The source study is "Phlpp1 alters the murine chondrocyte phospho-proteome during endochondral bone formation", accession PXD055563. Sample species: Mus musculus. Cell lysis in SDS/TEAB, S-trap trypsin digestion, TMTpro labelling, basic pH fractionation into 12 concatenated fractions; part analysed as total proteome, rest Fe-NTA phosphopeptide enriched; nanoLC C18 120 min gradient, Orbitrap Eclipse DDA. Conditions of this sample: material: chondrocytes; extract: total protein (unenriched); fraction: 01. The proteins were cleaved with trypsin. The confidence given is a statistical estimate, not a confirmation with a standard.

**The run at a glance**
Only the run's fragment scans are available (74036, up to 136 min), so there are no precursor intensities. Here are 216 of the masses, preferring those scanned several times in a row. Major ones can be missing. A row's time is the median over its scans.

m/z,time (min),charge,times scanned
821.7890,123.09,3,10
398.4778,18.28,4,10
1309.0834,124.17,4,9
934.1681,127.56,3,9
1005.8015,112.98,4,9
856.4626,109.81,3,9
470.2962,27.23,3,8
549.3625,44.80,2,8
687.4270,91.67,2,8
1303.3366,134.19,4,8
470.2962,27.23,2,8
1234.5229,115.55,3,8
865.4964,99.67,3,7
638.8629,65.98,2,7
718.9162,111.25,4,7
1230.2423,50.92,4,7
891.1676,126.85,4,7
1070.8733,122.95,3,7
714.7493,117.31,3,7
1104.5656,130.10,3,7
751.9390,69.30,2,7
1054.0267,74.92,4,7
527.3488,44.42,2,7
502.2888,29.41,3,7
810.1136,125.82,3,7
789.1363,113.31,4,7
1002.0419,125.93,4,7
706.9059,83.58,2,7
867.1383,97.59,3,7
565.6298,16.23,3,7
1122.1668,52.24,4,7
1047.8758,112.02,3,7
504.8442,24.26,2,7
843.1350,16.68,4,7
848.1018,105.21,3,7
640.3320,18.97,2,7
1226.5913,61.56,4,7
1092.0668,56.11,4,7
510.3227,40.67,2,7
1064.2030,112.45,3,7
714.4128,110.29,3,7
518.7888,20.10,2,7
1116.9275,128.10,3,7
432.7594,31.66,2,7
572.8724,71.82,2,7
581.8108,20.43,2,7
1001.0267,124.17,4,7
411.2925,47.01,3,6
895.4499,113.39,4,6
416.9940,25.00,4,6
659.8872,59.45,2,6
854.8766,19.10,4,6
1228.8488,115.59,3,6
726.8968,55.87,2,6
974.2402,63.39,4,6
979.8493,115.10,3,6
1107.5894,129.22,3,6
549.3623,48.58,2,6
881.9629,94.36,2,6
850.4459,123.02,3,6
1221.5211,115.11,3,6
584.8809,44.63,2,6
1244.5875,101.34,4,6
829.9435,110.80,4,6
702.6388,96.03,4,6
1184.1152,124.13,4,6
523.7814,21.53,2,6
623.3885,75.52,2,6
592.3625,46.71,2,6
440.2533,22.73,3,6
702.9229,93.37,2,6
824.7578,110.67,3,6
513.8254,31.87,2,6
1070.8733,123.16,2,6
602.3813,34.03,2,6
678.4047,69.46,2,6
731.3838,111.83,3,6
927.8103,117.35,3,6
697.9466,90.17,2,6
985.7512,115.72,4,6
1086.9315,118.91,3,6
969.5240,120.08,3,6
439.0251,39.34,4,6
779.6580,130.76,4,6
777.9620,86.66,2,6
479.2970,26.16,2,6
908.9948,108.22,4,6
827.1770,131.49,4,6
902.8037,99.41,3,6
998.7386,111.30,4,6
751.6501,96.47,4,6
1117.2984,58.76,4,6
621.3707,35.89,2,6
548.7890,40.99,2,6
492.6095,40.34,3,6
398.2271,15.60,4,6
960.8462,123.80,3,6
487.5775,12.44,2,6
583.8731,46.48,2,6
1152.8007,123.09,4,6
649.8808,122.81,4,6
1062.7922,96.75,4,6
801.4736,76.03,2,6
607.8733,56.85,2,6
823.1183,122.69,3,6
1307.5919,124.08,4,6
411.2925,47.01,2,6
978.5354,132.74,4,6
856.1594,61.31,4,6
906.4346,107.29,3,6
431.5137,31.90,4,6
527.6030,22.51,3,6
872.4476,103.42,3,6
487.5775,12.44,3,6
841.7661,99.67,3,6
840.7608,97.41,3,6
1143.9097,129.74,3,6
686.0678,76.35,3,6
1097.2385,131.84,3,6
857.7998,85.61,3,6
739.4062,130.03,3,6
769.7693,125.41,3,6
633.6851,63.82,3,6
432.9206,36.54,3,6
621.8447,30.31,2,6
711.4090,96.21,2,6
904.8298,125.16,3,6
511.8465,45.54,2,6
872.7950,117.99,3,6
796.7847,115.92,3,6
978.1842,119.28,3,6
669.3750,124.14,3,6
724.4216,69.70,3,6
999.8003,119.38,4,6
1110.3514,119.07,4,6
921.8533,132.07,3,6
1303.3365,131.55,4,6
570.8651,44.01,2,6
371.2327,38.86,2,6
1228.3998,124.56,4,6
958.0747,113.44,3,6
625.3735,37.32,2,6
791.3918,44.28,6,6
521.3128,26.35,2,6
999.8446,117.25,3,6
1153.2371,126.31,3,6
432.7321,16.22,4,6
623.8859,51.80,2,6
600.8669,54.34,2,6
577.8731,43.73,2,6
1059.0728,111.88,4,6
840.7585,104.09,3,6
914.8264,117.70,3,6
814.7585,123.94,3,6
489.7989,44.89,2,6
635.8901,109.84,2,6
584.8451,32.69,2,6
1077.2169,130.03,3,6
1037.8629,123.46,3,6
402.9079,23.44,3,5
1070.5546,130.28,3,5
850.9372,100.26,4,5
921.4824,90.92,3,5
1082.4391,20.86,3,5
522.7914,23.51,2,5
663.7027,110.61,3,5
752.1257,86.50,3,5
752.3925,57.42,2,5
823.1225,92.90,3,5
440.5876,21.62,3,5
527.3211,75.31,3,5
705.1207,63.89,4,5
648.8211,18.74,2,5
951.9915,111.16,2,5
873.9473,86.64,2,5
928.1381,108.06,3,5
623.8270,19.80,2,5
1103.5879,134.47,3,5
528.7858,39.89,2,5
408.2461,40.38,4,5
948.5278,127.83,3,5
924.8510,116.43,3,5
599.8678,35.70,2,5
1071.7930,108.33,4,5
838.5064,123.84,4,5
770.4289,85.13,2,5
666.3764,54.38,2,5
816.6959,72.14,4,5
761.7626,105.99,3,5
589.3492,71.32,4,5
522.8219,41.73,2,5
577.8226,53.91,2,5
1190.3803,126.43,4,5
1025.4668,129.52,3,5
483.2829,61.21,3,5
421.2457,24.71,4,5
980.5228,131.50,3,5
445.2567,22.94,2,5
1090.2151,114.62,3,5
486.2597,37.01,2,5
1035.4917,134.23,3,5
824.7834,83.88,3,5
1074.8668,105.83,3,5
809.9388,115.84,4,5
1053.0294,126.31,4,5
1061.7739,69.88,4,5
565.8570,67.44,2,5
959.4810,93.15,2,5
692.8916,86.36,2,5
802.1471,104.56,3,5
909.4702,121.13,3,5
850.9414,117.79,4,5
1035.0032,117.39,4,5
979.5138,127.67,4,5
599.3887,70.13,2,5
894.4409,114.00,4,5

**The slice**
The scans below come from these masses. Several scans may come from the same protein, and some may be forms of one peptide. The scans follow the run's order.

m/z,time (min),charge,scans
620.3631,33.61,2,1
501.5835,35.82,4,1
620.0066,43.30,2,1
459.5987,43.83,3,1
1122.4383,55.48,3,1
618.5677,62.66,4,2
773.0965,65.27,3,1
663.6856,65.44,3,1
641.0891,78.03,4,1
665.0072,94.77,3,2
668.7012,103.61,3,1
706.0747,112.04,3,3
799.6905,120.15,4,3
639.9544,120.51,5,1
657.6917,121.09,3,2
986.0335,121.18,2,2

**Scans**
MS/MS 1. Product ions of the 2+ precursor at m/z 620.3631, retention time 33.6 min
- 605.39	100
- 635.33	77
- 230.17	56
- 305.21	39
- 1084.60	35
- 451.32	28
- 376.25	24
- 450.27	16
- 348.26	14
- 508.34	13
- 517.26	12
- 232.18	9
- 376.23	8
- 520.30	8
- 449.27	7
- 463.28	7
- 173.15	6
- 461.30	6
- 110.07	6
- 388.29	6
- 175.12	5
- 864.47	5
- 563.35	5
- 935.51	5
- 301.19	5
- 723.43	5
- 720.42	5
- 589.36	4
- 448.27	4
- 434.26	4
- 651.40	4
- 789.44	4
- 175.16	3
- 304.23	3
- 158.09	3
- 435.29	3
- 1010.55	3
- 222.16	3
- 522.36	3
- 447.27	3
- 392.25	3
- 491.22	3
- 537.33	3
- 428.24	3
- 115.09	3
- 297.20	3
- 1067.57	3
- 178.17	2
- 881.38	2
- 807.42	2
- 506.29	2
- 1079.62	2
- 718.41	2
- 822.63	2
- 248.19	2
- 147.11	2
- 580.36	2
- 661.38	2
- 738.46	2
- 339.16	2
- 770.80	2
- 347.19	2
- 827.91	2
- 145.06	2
Putative peptide: (tmtpro)-ASGDPGK(tmtpro)
Est. probability: 99%
Fragment ions:
145.06,int. SG
305.21,cleaved tag
348.26,a1
376.25,b1
435.29,a2
451.32,y1
463.28,b2
508.34,y2
520.30,b3
605.39,y3
635.33,b4
720.42,y4
864.47,y6

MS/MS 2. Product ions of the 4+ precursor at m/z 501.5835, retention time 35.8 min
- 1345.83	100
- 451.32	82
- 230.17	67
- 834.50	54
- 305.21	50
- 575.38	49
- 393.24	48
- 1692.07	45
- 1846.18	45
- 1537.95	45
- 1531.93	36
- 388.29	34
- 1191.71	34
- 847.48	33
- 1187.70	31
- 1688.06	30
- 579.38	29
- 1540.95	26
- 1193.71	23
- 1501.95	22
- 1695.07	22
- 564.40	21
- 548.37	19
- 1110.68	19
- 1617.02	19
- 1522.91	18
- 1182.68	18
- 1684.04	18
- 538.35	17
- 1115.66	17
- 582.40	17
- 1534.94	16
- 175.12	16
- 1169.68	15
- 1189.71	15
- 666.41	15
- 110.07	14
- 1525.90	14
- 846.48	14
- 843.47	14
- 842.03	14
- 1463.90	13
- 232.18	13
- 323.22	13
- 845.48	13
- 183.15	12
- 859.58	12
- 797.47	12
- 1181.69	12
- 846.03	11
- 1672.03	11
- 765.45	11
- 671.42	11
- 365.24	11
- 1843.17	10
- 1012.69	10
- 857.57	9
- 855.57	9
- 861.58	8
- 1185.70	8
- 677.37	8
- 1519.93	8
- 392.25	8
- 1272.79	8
Putative peptide: (tmtpro)-K(tmtpro)K(tmtpro)PASQK(tmtpro)
Est. probability: 90%
Fragment ions:
305.21,cleaved tag
451.32,y1
579.38,y2
666.41,y3
834.50,y5

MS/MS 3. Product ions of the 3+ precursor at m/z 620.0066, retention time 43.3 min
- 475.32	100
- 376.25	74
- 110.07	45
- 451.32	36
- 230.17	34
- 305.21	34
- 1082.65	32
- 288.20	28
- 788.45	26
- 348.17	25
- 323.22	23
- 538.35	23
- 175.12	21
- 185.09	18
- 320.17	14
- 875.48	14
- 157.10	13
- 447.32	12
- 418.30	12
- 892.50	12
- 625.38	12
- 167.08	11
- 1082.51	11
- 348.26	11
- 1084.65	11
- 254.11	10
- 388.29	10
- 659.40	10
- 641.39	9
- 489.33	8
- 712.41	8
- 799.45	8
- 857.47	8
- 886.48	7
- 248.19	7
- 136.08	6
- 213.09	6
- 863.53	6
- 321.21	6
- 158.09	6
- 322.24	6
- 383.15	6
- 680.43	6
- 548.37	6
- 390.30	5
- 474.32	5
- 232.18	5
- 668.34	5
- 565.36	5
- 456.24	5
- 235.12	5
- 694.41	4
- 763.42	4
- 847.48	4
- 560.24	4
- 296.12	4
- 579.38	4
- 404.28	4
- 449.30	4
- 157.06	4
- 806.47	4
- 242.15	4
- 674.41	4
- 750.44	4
Putative peptide: (tmtpro)-AVPSESPSSSSSK(tmtpro)
Est. probability: 99%
Fragment ions:
157.10,int. PS-CO
167.08,int. PS-H2O
185.09,int. PS
305.21,cleaved tag
348.26,a1
376.25,b1
447.32,a2
451.32,y1
475.32,b2
538.35,y2
625.38,y3
641.39,b4-H2O
659.40,b4
694.41,y4-H2O
712.41,y4
788.45,b5
799.45,y5
847.48,a6
857.47,b6-H2O
875.48,b6
886.48,y6

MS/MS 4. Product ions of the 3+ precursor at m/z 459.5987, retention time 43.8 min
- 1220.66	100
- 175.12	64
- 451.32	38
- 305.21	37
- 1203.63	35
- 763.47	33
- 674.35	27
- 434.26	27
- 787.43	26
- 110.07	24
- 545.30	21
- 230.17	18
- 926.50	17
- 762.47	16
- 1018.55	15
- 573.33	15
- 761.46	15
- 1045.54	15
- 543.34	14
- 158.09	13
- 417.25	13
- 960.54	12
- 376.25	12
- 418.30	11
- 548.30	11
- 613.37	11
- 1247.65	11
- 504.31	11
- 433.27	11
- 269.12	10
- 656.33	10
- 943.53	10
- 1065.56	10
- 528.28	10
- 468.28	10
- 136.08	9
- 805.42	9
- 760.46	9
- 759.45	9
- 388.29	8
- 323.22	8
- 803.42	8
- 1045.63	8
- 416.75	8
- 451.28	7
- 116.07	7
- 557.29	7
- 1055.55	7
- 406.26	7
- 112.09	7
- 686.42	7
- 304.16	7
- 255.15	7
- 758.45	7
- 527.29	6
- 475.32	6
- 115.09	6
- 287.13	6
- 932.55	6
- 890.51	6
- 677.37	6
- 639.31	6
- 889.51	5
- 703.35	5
Putative peptide: (tmtpro)-ERLEQLER
Est. probability: 99%
Fragment ions:
112.09,Imm-R-NH3
158.09,y1-NH3
175.12,y1
287.13,y2-NH3
304.16,y2
305.21,cleaved tag
406.26,a1
416.75,b4++
417.25,y3
434.26,b1
527.29,y4-H2O
528.28,y4-NH3
545.30,y4
573.33,b2-NH3
656.33,y5-H2O
674.35,y5
686.42,b3-NH3
787.43,y6
926.50,y7-NH3
932.55,a5
943.53,y7
960.54,b5

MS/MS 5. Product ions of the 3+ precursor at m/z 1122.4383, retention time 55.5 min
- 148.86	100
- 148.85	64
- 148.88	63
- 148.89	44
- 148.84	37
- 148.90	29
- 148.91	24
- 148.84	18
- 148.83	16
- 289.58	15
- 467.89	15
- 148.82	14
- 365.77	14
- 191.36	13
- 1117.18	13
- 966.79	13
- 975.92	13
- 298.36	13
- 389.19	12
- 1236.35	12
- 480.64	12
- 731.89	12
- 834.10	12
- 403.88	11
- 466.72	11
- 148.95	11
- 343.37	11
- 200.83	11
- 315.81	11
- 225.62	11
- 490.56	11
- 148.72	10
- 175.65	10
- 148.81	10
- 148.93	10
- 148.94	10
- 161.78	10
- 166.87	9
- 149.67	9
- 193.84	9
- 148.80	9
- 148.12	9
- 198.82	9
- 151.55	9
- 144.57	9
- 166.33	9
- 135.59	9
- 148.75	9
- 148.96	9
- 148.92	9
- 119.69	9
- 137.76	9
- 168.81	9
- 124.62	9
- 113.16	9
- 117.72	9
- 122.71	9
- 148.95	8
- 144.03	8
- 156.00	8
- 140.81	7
Putative peptide: no peptide assigned

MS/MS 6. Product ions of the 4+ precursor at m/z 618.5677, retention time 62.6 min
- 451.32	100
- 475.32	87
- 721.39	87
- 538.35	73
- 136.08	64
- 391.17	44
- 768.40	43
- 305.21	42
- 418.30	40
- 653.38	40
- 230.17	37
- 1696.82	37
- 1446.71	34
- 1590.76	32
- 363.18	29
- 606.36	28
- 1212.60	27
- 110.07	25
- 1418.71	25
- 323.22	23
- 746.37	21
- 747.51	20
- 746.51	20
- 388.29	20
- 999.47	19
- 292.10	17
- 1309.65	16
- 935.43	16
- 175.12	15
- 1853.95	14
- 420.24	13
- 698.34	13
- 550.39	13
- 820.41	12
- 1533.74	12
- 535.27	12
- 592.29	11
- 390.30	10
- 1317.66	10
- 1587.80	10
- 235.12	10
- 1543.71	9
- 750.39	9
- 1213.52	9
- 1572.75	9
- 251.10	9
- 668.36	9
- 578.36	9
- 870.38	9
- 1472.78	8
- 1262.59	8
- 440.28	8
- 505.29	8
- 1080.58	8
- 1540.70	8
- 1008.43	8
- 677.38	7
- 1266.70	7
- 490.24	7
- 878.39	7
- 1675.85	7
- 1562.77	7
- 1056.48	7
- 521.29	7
Putative peptide: (tmtpro)-LGMDYDGRPHSGLDDSK(tmtpro)
Est. probability: 99%
Fragment ions:
110.07,Imm-H
136.08,Imm-Y
235.12,int. PH
305.21,cleaved tag
390.30,a1
418.30,b1
451.32,y1
475.32,b2
538.35,y2
578.36,a3
606.36,b3
653.38,y3
721.39,b4
750.39,y4-H2O
768.40,y4
999.47,b6
1212.60,b8
1309.65,b9
1418.71,a10
1446.71,b10
1472.78,y11
1533.74,b11
1562.77,a12
1572.75,b12-H2O
1587.80,y12
1590.76,b12

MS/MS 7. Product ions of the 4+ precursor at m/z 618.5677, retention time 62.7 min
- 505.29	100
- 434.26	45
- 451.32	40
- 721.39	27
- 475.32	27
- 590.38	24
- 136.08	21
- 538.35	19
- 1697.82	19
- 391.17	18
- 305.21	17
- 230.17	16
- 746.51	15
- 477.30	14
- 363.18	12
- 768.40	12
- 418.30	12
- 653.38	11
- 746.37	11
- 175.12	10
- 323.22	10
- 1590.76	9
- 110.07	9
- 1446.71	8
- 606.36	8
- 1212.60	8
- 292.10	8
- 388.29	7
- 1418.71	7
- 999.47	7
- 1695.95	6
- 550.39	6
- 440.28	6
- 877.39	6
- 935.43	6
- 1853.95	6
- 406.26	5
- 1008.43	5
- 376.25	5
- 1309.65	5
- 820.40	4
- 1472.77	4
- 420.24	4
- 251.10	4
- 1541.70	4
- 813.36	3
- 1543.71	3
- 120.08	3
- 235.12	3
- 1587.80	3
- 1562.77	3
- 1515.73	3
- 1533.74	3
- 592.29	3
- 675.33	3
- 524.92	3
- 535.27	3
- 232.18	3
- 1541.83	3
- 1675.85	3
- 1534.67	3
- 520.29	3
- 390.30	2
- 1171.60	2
The same precursor as scan 6 and at about the same time. Recurring here: scan 6's b11, b12, y1, y2, y3, y4, y11 and y12.
Putative peptide: (tmtpro)-LGMDYDGRPHSGLDDSK(tmtpro)
Est. probability: 99%
Fragment ions:
110.07,Imm-H
136.08,Imm-Y
305.21,cleaved tag
390.30,a1
418.30,b1
451.32,y1
475.32,b2
538.35,y2
606.36,b3
653.38,y3
721.39,b4
768.40,y4
999.47,b6
1212.60,b8
1309.65,b9
1418.71,a10
1446.71,b10
1472.77,y11
1515.73,b11-H2O
1533.74,b11
1562.77,a12
1587.80,y12
1590.76,b12

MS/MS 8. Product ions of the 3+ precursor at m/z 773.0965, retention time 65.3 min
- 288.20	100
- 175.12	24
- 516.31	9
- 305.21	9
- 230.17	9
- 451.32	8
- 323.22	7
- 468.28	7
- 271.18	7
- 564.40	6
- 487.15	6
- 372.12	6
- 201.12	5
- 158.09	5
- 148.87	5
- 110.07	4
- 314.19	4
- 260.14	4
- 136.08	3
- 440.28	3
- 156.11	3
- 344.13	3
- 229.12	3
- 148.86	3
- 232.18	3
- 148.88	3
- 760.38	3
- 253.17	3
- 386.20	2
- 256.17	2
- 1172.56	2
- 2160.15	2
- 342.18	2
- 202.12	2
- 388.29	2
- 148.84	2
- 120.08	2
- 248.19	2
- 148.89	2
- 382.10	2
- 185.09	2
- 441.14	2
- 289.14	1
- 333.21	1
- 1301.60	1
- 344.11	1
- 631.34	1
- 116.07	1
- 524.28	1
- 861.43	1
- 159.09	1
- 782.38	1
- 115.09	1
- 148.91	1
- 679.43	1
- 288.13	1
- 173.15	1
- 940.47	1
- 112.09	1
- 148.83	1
Putative peptide: (tmtpro)-YYETSK(tmtpro)EEDLK(tmtpro)
Est. probability: 90%
Fragment ions:
136.08,Imm-Y
305.21,cleaved tag
440.28,a1
451.32,y1
468.28,b1
564.40,y2
631.34,b2
679.43,y3
760.38,b3
861.43,b4

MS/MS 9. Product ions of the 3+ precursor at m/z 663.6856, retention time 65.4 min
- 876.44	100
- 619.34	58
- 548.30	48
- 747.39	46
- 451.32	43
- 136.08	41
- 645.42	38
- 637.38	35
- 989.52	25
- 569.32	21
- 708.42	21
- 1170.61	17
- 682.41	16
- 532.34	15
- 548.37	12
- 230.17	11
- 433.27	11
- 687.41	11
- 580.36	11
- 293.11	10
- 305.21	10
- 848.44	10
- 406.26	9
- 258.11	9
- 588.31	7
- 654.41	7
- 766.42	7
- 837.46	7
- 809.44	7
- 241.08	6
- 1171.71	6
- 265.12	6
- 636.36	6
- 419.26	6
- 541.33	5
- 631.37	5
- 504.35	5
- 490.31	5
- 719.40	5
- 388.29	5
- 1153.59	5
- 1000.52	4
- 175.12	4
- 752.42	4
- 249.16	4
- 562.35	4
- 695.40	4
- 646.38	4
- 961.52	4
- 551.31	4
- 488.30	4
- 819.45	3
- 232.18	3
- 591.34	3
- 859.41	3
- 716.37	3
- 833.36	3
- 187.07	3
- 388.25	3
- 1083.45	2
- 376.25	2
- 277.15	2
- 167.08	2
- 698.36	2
Putative peptide: (tmtpro)-QDAQELYEAGEK(tmtpro)
Est. probability: 99%
Fragment ions:
136.08,Imm-Y
187.07,int. DA
249.16,int. LY-CO
258.11,int. QE
265.12,int. YE-CO
277.15,int. LY
293.11,int. YE
305.21,cleaved tag
433.27,b1
451.32,y1
548.30,b2
562.35,y2-H2O
580.36,y2
591.34,a3
619.34,b3
637.38,y3
708.42,y4
719.40,a4
747.39,b4
819.45,y5-H2O
837.46,y5
848.44,a5
859.41,b5-NH3
876.44,b5
961.52,a6
989.52,b6
1000.52,y6

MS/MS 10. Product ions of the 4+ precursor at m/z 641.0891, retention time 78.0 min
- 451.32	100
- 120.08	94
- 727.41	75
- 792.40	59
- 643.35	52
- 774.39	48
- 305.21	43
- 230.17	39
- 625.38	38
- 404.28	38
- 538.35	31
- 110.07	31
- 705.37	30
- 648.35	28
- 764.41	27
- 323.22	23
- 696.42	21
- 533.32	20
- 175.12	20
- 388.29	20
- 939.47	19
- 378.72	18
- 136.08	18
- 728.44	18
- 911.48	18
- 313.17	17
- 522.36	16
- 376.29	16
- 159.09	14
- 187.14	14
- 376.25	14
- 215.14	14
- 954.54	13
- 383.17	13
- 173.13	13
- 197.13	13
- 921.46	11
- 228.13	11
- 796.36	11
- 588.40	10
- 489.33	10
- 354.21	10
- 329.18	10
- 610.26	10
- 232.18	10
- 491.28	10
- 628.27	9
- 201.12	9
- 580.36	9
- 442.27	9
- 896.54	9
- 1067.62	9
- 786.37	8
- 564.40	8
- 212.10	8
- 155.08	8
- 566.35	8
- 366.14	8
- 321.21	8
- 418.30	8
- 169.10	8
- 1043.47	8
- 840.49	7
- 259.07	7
Putative peptide: (tmtpro)-VEDGSFPGGGNTGSVSLASSK(tmtpro)
Est. probability: 99%
Fragment ions:
120.08,Imm-F
155.08,int. PG
173.13,int. SL-CO
201.12,int. SL
212.10,int. PGG
305.21,cleaved tag
376.29,a1
383.17,int. PGGGN
404.28,b1
451.32,y1
533.32,b2
538.35,y2
625.38,y3
648.35,b3
696.42,y4
705.37,b4
764.41,a5
774.39,b5-H2O
792.40,b5
896.54,y6
911.48,a6
921.46,b6-H2O
939.47,b6

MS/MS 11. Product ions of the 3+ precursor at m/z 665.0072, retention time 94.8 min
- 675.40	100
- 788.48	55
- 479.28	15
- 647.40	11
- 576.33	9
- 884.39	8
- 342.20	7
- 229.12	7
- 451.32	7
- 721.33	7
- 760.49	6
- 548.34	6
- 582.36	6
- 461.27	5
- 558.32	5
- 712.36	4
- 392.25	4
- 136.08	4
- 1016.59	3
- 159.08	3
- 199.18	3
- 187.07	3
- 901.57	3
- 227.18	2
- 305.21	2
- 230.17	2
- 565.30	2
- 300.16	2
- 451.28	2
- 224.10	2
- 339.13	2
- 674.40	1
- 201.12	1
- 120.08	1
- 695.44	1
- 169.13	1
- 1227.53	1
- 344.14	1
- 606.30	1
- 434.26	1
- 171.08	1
Putative peptide: (tmtpro)-DEGN(deam)YLDDALMK(tmtpro)
Est. probability: 90%
Fragment ions:
136.08,Imm-Y
305.21,cleaved tag
392.25,a1
451.32,y1
582.36,y2
606.30,b3
695.44,y3
721.33,b4
884.39,b5
1227.53,b8

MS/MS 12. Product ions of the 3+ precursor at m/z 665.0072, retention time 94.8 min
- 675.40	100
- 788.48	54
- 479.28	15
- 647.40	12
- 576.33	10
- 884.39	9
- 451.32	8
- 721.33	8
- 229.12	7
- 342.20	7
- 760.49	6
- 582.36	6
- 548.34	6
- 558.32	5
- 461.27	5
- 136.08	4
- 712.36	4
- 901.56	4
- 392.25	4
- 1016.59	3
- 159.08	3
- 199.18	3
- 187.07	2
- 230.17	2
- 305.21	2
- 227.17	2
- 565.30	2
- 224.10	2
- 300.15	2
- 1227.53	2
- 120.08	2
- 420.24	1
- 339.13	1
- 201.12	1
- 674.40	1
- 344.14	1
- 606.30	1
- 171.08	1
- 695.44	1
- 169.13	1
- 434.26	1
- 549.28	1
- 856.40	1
Same precursor as scan 11 and at about the same time. Recurring here: that scan's b3, b4, b5, b8, y1, y2 and y3.
Putative peptide: (tmtpro)-DEGN(deam)YLDDALMK(tmtpro)
Est. probability: 90%
Fragment ions:
136.08,Imm-Y
305.21,cleaved tag
392.25,a1
420.24,b1
451.32,y1
549.28,b2
582.36,y2
606.30,b3
695.44,y3
721.33,b4
856.40,a5
884.39,b5
1227.53,b8

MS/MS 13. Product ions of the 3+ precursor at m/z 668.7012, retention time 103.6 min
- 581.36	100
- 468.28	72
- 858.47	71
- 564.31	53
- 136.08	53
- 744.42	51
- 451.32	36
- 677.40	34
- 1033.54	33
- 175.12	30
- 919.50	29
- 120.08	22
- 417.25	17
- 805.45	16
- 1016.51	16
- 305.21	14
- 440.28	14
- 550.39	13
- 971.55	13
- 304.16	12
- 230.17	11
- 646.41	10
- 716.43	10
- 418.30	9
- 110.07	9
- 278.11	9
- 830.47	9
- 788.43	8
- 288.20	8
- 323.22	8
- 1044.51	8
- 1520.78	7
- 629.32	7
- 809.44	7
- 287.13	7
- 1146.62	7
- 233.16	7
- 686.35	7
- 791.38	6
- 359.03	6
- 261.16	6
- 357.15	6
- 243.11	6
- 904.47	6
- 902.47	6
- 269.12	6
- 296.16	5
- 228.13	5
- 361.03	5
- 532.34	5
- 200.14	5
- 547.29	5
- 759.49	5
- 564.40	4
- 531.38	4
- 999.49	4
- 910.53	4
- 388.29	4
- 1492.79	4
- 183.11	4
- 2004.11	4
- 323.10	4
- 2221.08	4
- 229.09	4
Putative peptide: (tmtpro)-YLYNLNNQIFIER
Est. probability: 99%
Fragment ions:
120.08,Imm-F
136.08,Imm-Y
175.12,y1
200.14,int. NL-CO
228.13,int. NL
229.09,int. NN
233.16,int. IF-CO
243.11,int. NQ
261.16,int. IF
278.11,int. YN
287.13,y2-NH3
304.16,y2
305.21,cleaved tag
357.15,int. NNQ
417.25,y3
440.28,a1
468.28,b1
547.29,y4-NH3
564.31,y4
581.36,b2
677.40,y5
716.43,a3
744.42,b3
788.43,y6-NH3
805.45,y6
830.47,a4
858.47,b4
902.47,y7-NH3
919.50,y7
971.55,b5
1016.51,y8-NH3
1033.54,y8
1146.62,y9

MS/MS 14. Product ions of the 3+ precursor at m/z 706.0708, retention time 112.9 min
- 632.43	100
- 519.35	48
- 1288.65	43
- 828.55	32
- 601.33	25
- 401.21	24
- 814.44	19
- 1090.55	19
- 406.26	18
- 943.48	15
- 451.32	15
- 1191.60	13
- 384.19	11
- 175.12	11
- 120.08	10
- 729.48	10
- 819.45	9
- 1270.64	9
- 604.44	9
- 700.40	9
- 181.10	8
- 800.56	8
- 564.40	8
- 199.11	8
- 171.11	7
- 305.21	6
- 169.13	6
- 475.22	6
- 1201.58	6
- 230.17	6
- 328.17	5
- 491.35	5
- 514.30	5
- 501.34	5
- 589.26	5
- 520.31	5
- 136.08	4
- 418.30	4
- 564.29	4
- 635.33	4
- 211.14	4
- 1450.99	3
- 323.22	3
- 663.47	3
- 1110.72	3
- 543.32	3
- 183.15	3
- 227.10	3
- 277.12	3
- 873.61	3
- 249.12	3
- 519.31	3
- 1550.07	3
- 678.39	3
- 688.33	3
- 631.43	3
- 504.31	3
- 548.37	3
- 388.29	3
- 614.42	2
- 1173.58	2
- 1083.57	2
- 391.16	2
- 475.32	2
Putative peptide: (tmtpro)-TLLPVPTFENVSIPER
Est. probability: 99%
Fragment ions:
120.08,Imm-F
171.11,int. PT-CO
175.12,y1
181.10,int. PT-H2O
183.15,int. LP-CO
199.11,int. PT
211.14,int. LP
227.10,int. PE
249.12,int. TF
277.12,int. FE
305.21,cleaved tag
384.19,y3-NH3
391.16,int. FEN
401.21,y3
406.26,b1
475.22,int. PTFE
491.35,a2
501.34,b2-H2O
514.30,y4
519.35,b2
589.26,int. PTFEN
601.33,y5
604.44,a3
614.42,b3-H2O
632.43,b3
688.33,int. PTFENV
700.40,y6
729.48,b4
800.56,a5
814.44,y7
828.55,b5
943.48,y8
1090.55,y9
1173.58,y10-H2O
1191.60,y10
1270.64,y11-H2O
1288.65,y11

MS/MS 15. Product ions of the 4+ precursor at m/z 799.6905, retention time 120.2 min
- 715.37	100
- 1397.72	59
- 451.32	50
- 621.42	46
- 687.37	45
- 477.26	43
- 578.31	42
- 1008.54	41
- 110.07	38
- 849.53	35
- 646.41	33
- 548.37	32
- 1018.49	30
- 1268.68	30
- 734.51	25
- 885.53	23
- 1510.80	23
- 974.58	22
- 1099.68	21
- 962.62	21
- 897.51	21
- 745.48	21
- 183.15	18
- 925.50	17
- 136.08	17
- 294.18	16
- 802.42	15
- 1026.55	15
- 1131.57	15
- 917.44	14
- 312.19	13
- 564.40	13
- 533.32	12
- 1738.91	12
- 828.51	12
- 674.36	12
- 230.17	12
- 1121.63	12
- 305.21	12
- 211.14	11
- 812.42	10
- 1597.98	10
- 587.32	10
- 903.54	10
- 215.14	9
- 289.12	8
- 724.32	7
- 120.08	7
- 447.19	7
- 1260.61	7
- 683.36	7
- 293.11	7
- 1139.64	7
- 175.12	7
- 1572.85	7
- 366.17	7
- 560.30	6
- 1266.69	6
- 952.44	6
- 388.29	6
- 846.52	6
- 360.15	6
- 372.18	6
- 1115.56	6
Putative peptide: (tmtpro)-GDTHPLTLEEILDETQHLDIGLK(tmtpro)
Est. probability: 99%
Fragment ions:
110.07,Imm-H
183.15,int. PL-CO
211.14,int. PL
215.14,int. LT
294.18,int. PLT-H2O
305.21,cleaved tag
312.19,int. PLT
366.17,int. HLD
372.18,int. LEE
451.32,y1
477.26,b2
560.30,b3-H2O
564.40,y2
578.31,b3
621.42,y3
683.36,int. PLTLEE
687.37,a4
715.37,b4
734.51,y4
812.42,b5
849.53,y5
897.51,a6
925.50,b6
962.62,y6
1008.54,b7-H2O
1026.55,b7
1099.68,y7
1121.63,b8-H2O
1139.64,b8
1268.68,b9
1397.72,b10
1510.80,b11
1572.85,y11
1738.91,b13
Probable co-eluting peptide: (tmtpro)-DLLVTGAYEITDQSGGAGGLR, 3+, precursor 799.76. Ions: y1 175.12, b2 533.32, y7 587.32, b3 646.41, y8 674.36, b4 745.48, y9 802.42, b5 846.52, b6 903.54, y10 917.44, b7 974.58, y11 1018.49, y12 1131.57, y13 1260.61, b9 1266.69

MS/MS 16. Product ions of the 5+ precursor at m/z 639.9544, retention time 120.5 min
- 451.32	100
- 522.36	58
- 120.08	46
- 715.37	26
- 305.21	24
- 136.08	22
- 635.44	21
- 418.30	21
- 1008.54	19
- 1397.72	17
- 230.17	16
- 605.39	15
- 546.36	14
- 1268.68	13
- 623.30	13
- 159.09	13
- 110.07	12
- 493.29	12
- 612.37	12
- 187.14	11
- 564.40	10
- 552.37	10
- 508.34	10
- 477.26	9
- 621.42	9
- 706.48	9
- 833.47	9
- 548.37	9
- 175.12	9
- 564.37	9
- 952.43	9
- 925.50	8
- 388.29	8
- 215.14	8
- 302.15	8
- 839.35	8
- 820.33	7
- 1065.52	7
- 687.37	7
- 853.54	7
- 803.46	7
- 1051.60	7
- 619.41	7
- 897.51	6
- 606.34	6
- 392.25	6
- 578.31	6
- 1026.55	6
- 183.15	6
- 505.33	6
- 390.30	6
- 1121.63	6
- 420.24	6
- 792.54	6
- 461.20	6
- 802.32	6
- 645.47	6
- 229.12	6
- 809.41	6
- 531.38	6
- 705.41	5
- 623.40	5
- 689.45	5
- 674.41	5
The same neutral mass as scan 15, in a different charge state and at about the same time. Recurring here: that scan's b4, b6, b7, b9, b10, y1, y2 and y3.
Putative peptide: (tmtpro)-GDTHPLTLEEILDETQHLDIGLK(tmtpro)
Est. probability: 90%
Fragment ions:
110.07,Imm-H
305.21,cleaved tag
451.32,y1
477.26,b2
564.40,y2
578.31,b3
621.42,y3
687.37,a4
715.37,b4
897.51,a6
925.50,b6
1008.54,b7-H2O
1026.55,b7
1121.63,b8-H2O
1268.68,b9
1397.72,b10

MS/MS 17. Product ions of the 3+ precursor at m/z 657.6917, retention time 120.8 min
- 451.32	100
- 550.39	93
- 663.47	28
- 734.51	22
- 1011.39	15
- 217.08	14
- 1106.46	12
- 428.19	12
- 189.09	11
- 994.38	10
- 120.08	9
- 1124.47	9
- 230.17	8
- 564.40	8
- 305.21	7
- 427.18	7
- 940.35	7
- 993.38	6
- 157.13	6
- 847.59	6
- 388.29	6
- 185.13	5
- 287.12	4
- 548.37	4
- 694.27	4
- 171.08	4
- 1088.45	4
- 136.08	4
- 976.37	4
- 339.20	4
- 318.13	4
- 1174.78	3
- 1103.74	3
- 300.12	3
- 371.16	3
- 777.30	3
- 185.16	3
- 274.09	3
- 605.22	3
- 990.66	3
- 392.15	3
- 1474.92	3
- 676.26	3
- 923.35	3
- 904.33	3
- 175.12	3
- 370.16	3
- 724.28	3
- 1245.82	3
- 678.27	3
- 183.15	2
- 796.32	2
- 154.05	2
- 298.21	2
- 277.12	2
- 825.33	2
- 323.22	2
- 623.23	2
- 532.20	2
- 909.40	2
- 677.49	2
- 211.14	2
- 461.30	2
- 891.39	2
Putative peptide: SETSGSFEDALLAIVK(tmtpro)
Est. probability: 99%
Fragment ions:
120.08,Imm-F
157.13,int. AL-CO
185.13,int. AL
189.09,a2
217.08,b2
277.12,int. FE
298.21,int. ALL
300.12,b3-H2O
305.21,cleaved tag
318.13,b3
392.15,int. FED
451.32,y1
550.39,y2
663.47,y3
678.27,b7-H2O
734.51,y4
825.33,b8
847.59,y5
940.35,b9
993.38,b10-H2O
1011.39,b10
1106.46,b11-H2O
1124.47,b11

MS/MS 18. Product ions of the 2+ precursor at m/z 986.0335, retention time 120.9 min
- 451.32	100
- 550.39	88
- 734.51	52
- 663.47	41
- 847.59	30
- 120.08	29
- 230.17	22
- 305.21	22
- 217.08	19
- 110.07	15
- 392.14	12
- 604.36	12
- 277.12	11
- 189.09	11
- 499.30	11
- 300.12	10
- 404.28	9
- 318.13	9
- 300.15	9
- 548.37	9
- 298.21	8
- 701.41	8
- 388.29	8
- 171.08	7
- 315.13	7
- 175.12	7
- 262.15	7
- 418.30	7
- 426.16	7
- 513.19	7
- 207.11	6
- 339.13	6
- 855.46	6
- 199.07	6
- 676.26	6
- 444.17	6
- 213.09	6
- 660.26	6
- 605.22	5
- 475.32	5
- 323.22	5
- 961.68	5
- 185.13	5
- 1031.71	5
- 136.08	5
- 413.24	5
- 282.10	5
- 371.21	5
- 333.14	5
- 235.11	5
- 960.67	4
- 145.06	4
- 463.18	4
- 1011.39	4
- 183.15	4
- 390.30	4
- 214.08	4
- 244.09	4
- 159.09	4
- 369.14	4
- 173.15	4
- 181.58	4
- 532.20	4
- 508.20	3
The same neutral mass as scan 17, at another charge and at about the same time. Shared peaks include that scan's b2, b3, b10, y1, y2, y3, y4 and y5.
Putative peptide: SETSGSFEDALLAIVK(tmtpro)
Est. probability: 99%
Fragment ions:
120.08,Imm-F
145.06,int. SG
185.13,int. AL
189.09,a2
199.07,b2-H2O
207.11,int. SF-CO
217.08,b2
235.11,int. SF
277.12,int. FE
298.21,int. ALL
300.12,b3-H2O
300.15,int. DAL
305.21,cleaved tag
318.13,b3
333.14,int. TSGS
392.14,int. FED
413.24,int. DALL
444.17,b5-H2O
451.32,y1
463.18,int. FEDA
550.39,y2
663.47,y3
734.51,y4
847.59,y5
960.67,y6
961.68,y6 13C
1011.39,b10
1031.71,y7

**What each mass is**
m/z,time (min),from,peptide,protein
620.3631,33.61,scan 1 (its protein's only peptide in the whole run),(tmtpro)-ASGDPGK(tmtpro),Sp1 (rests on one peptide)
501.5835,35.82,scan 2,(tmtpro)-K(tmtpro)K(tmtpro)PASQK(tmtpro),Gtf2e2
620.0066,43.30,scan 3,(tmtpro)-AVPSESPSSSSSK(tmtpro),Gtf2e2
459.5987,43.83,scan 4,(tmtpro)-ERLEQLER,Enah
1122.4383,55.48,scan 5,unknown,-
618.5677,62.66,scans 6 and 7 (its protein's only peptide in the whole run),(tmtpro)-LGMDYDGRPHSGLDDSK(tmtpro),Eri1 (rests on one peptide)
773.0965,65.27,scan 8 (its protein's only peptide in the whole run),(tmtpro)-YYETSK(tmtpro)EEDLK(tmtpro),Fmn1 (rests on one peptide)
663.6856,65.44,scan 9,(tmtpro)-QDAQELYEAGEK(tmtpro),Anxa4
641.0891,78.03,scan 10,(tmtpro)-VEDGSFPGGGNTGSVSLASSK(tmtpro),Enah
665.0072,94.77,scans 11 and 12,(tmtpro)-DEGN(deam)YLDDALMK(tmtpro),Anxa4
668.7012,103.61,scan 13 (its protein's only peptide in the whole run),(tmtpro)-YLYNLNNQIFIER,Washc4 (rests on one peptide)
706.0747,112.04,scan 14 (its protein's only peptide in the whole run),(tmtpro)-TLLPVPTFENVSIPER,Mrpl16 (rests on one peptide)
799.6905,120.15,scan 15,(tmtpro)-GDTHPLTLEEILDETQHLDIGLK(tmtpro),Gtf2e2
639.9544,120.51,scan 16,(tmtpro)-GDTHPLTLEEILDETQHLDIGLK(tmtpro),Gtf2e2
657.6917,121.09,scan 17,SETSGSFEDALLAIVK(tmtpro),Anxa4
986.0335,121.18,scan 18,SETSGSFEDALLAIVK(tmtpro),Anxa4

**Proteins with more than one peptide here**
- Scans 2, 3, 15 and 16: 3 peptides of General transcription factor IIE subunit 2 (Gtf2e2, Q9D902). These scans cover residues 26-38, 93-115 and 261-267 of its 292 residues.
- Scans 4 and 10: 2 peptides of Protein enabled homolog (Enah, Q03173). These scans cover residues 236-243 and 639-659 of its 802 residues.
- Scans 9, 11, 12, 17 and 18: 3 peptides of Annexin A4 (Anxa4, P97429). These scans cover residues 161-184 and 226-241 of its 319 residues.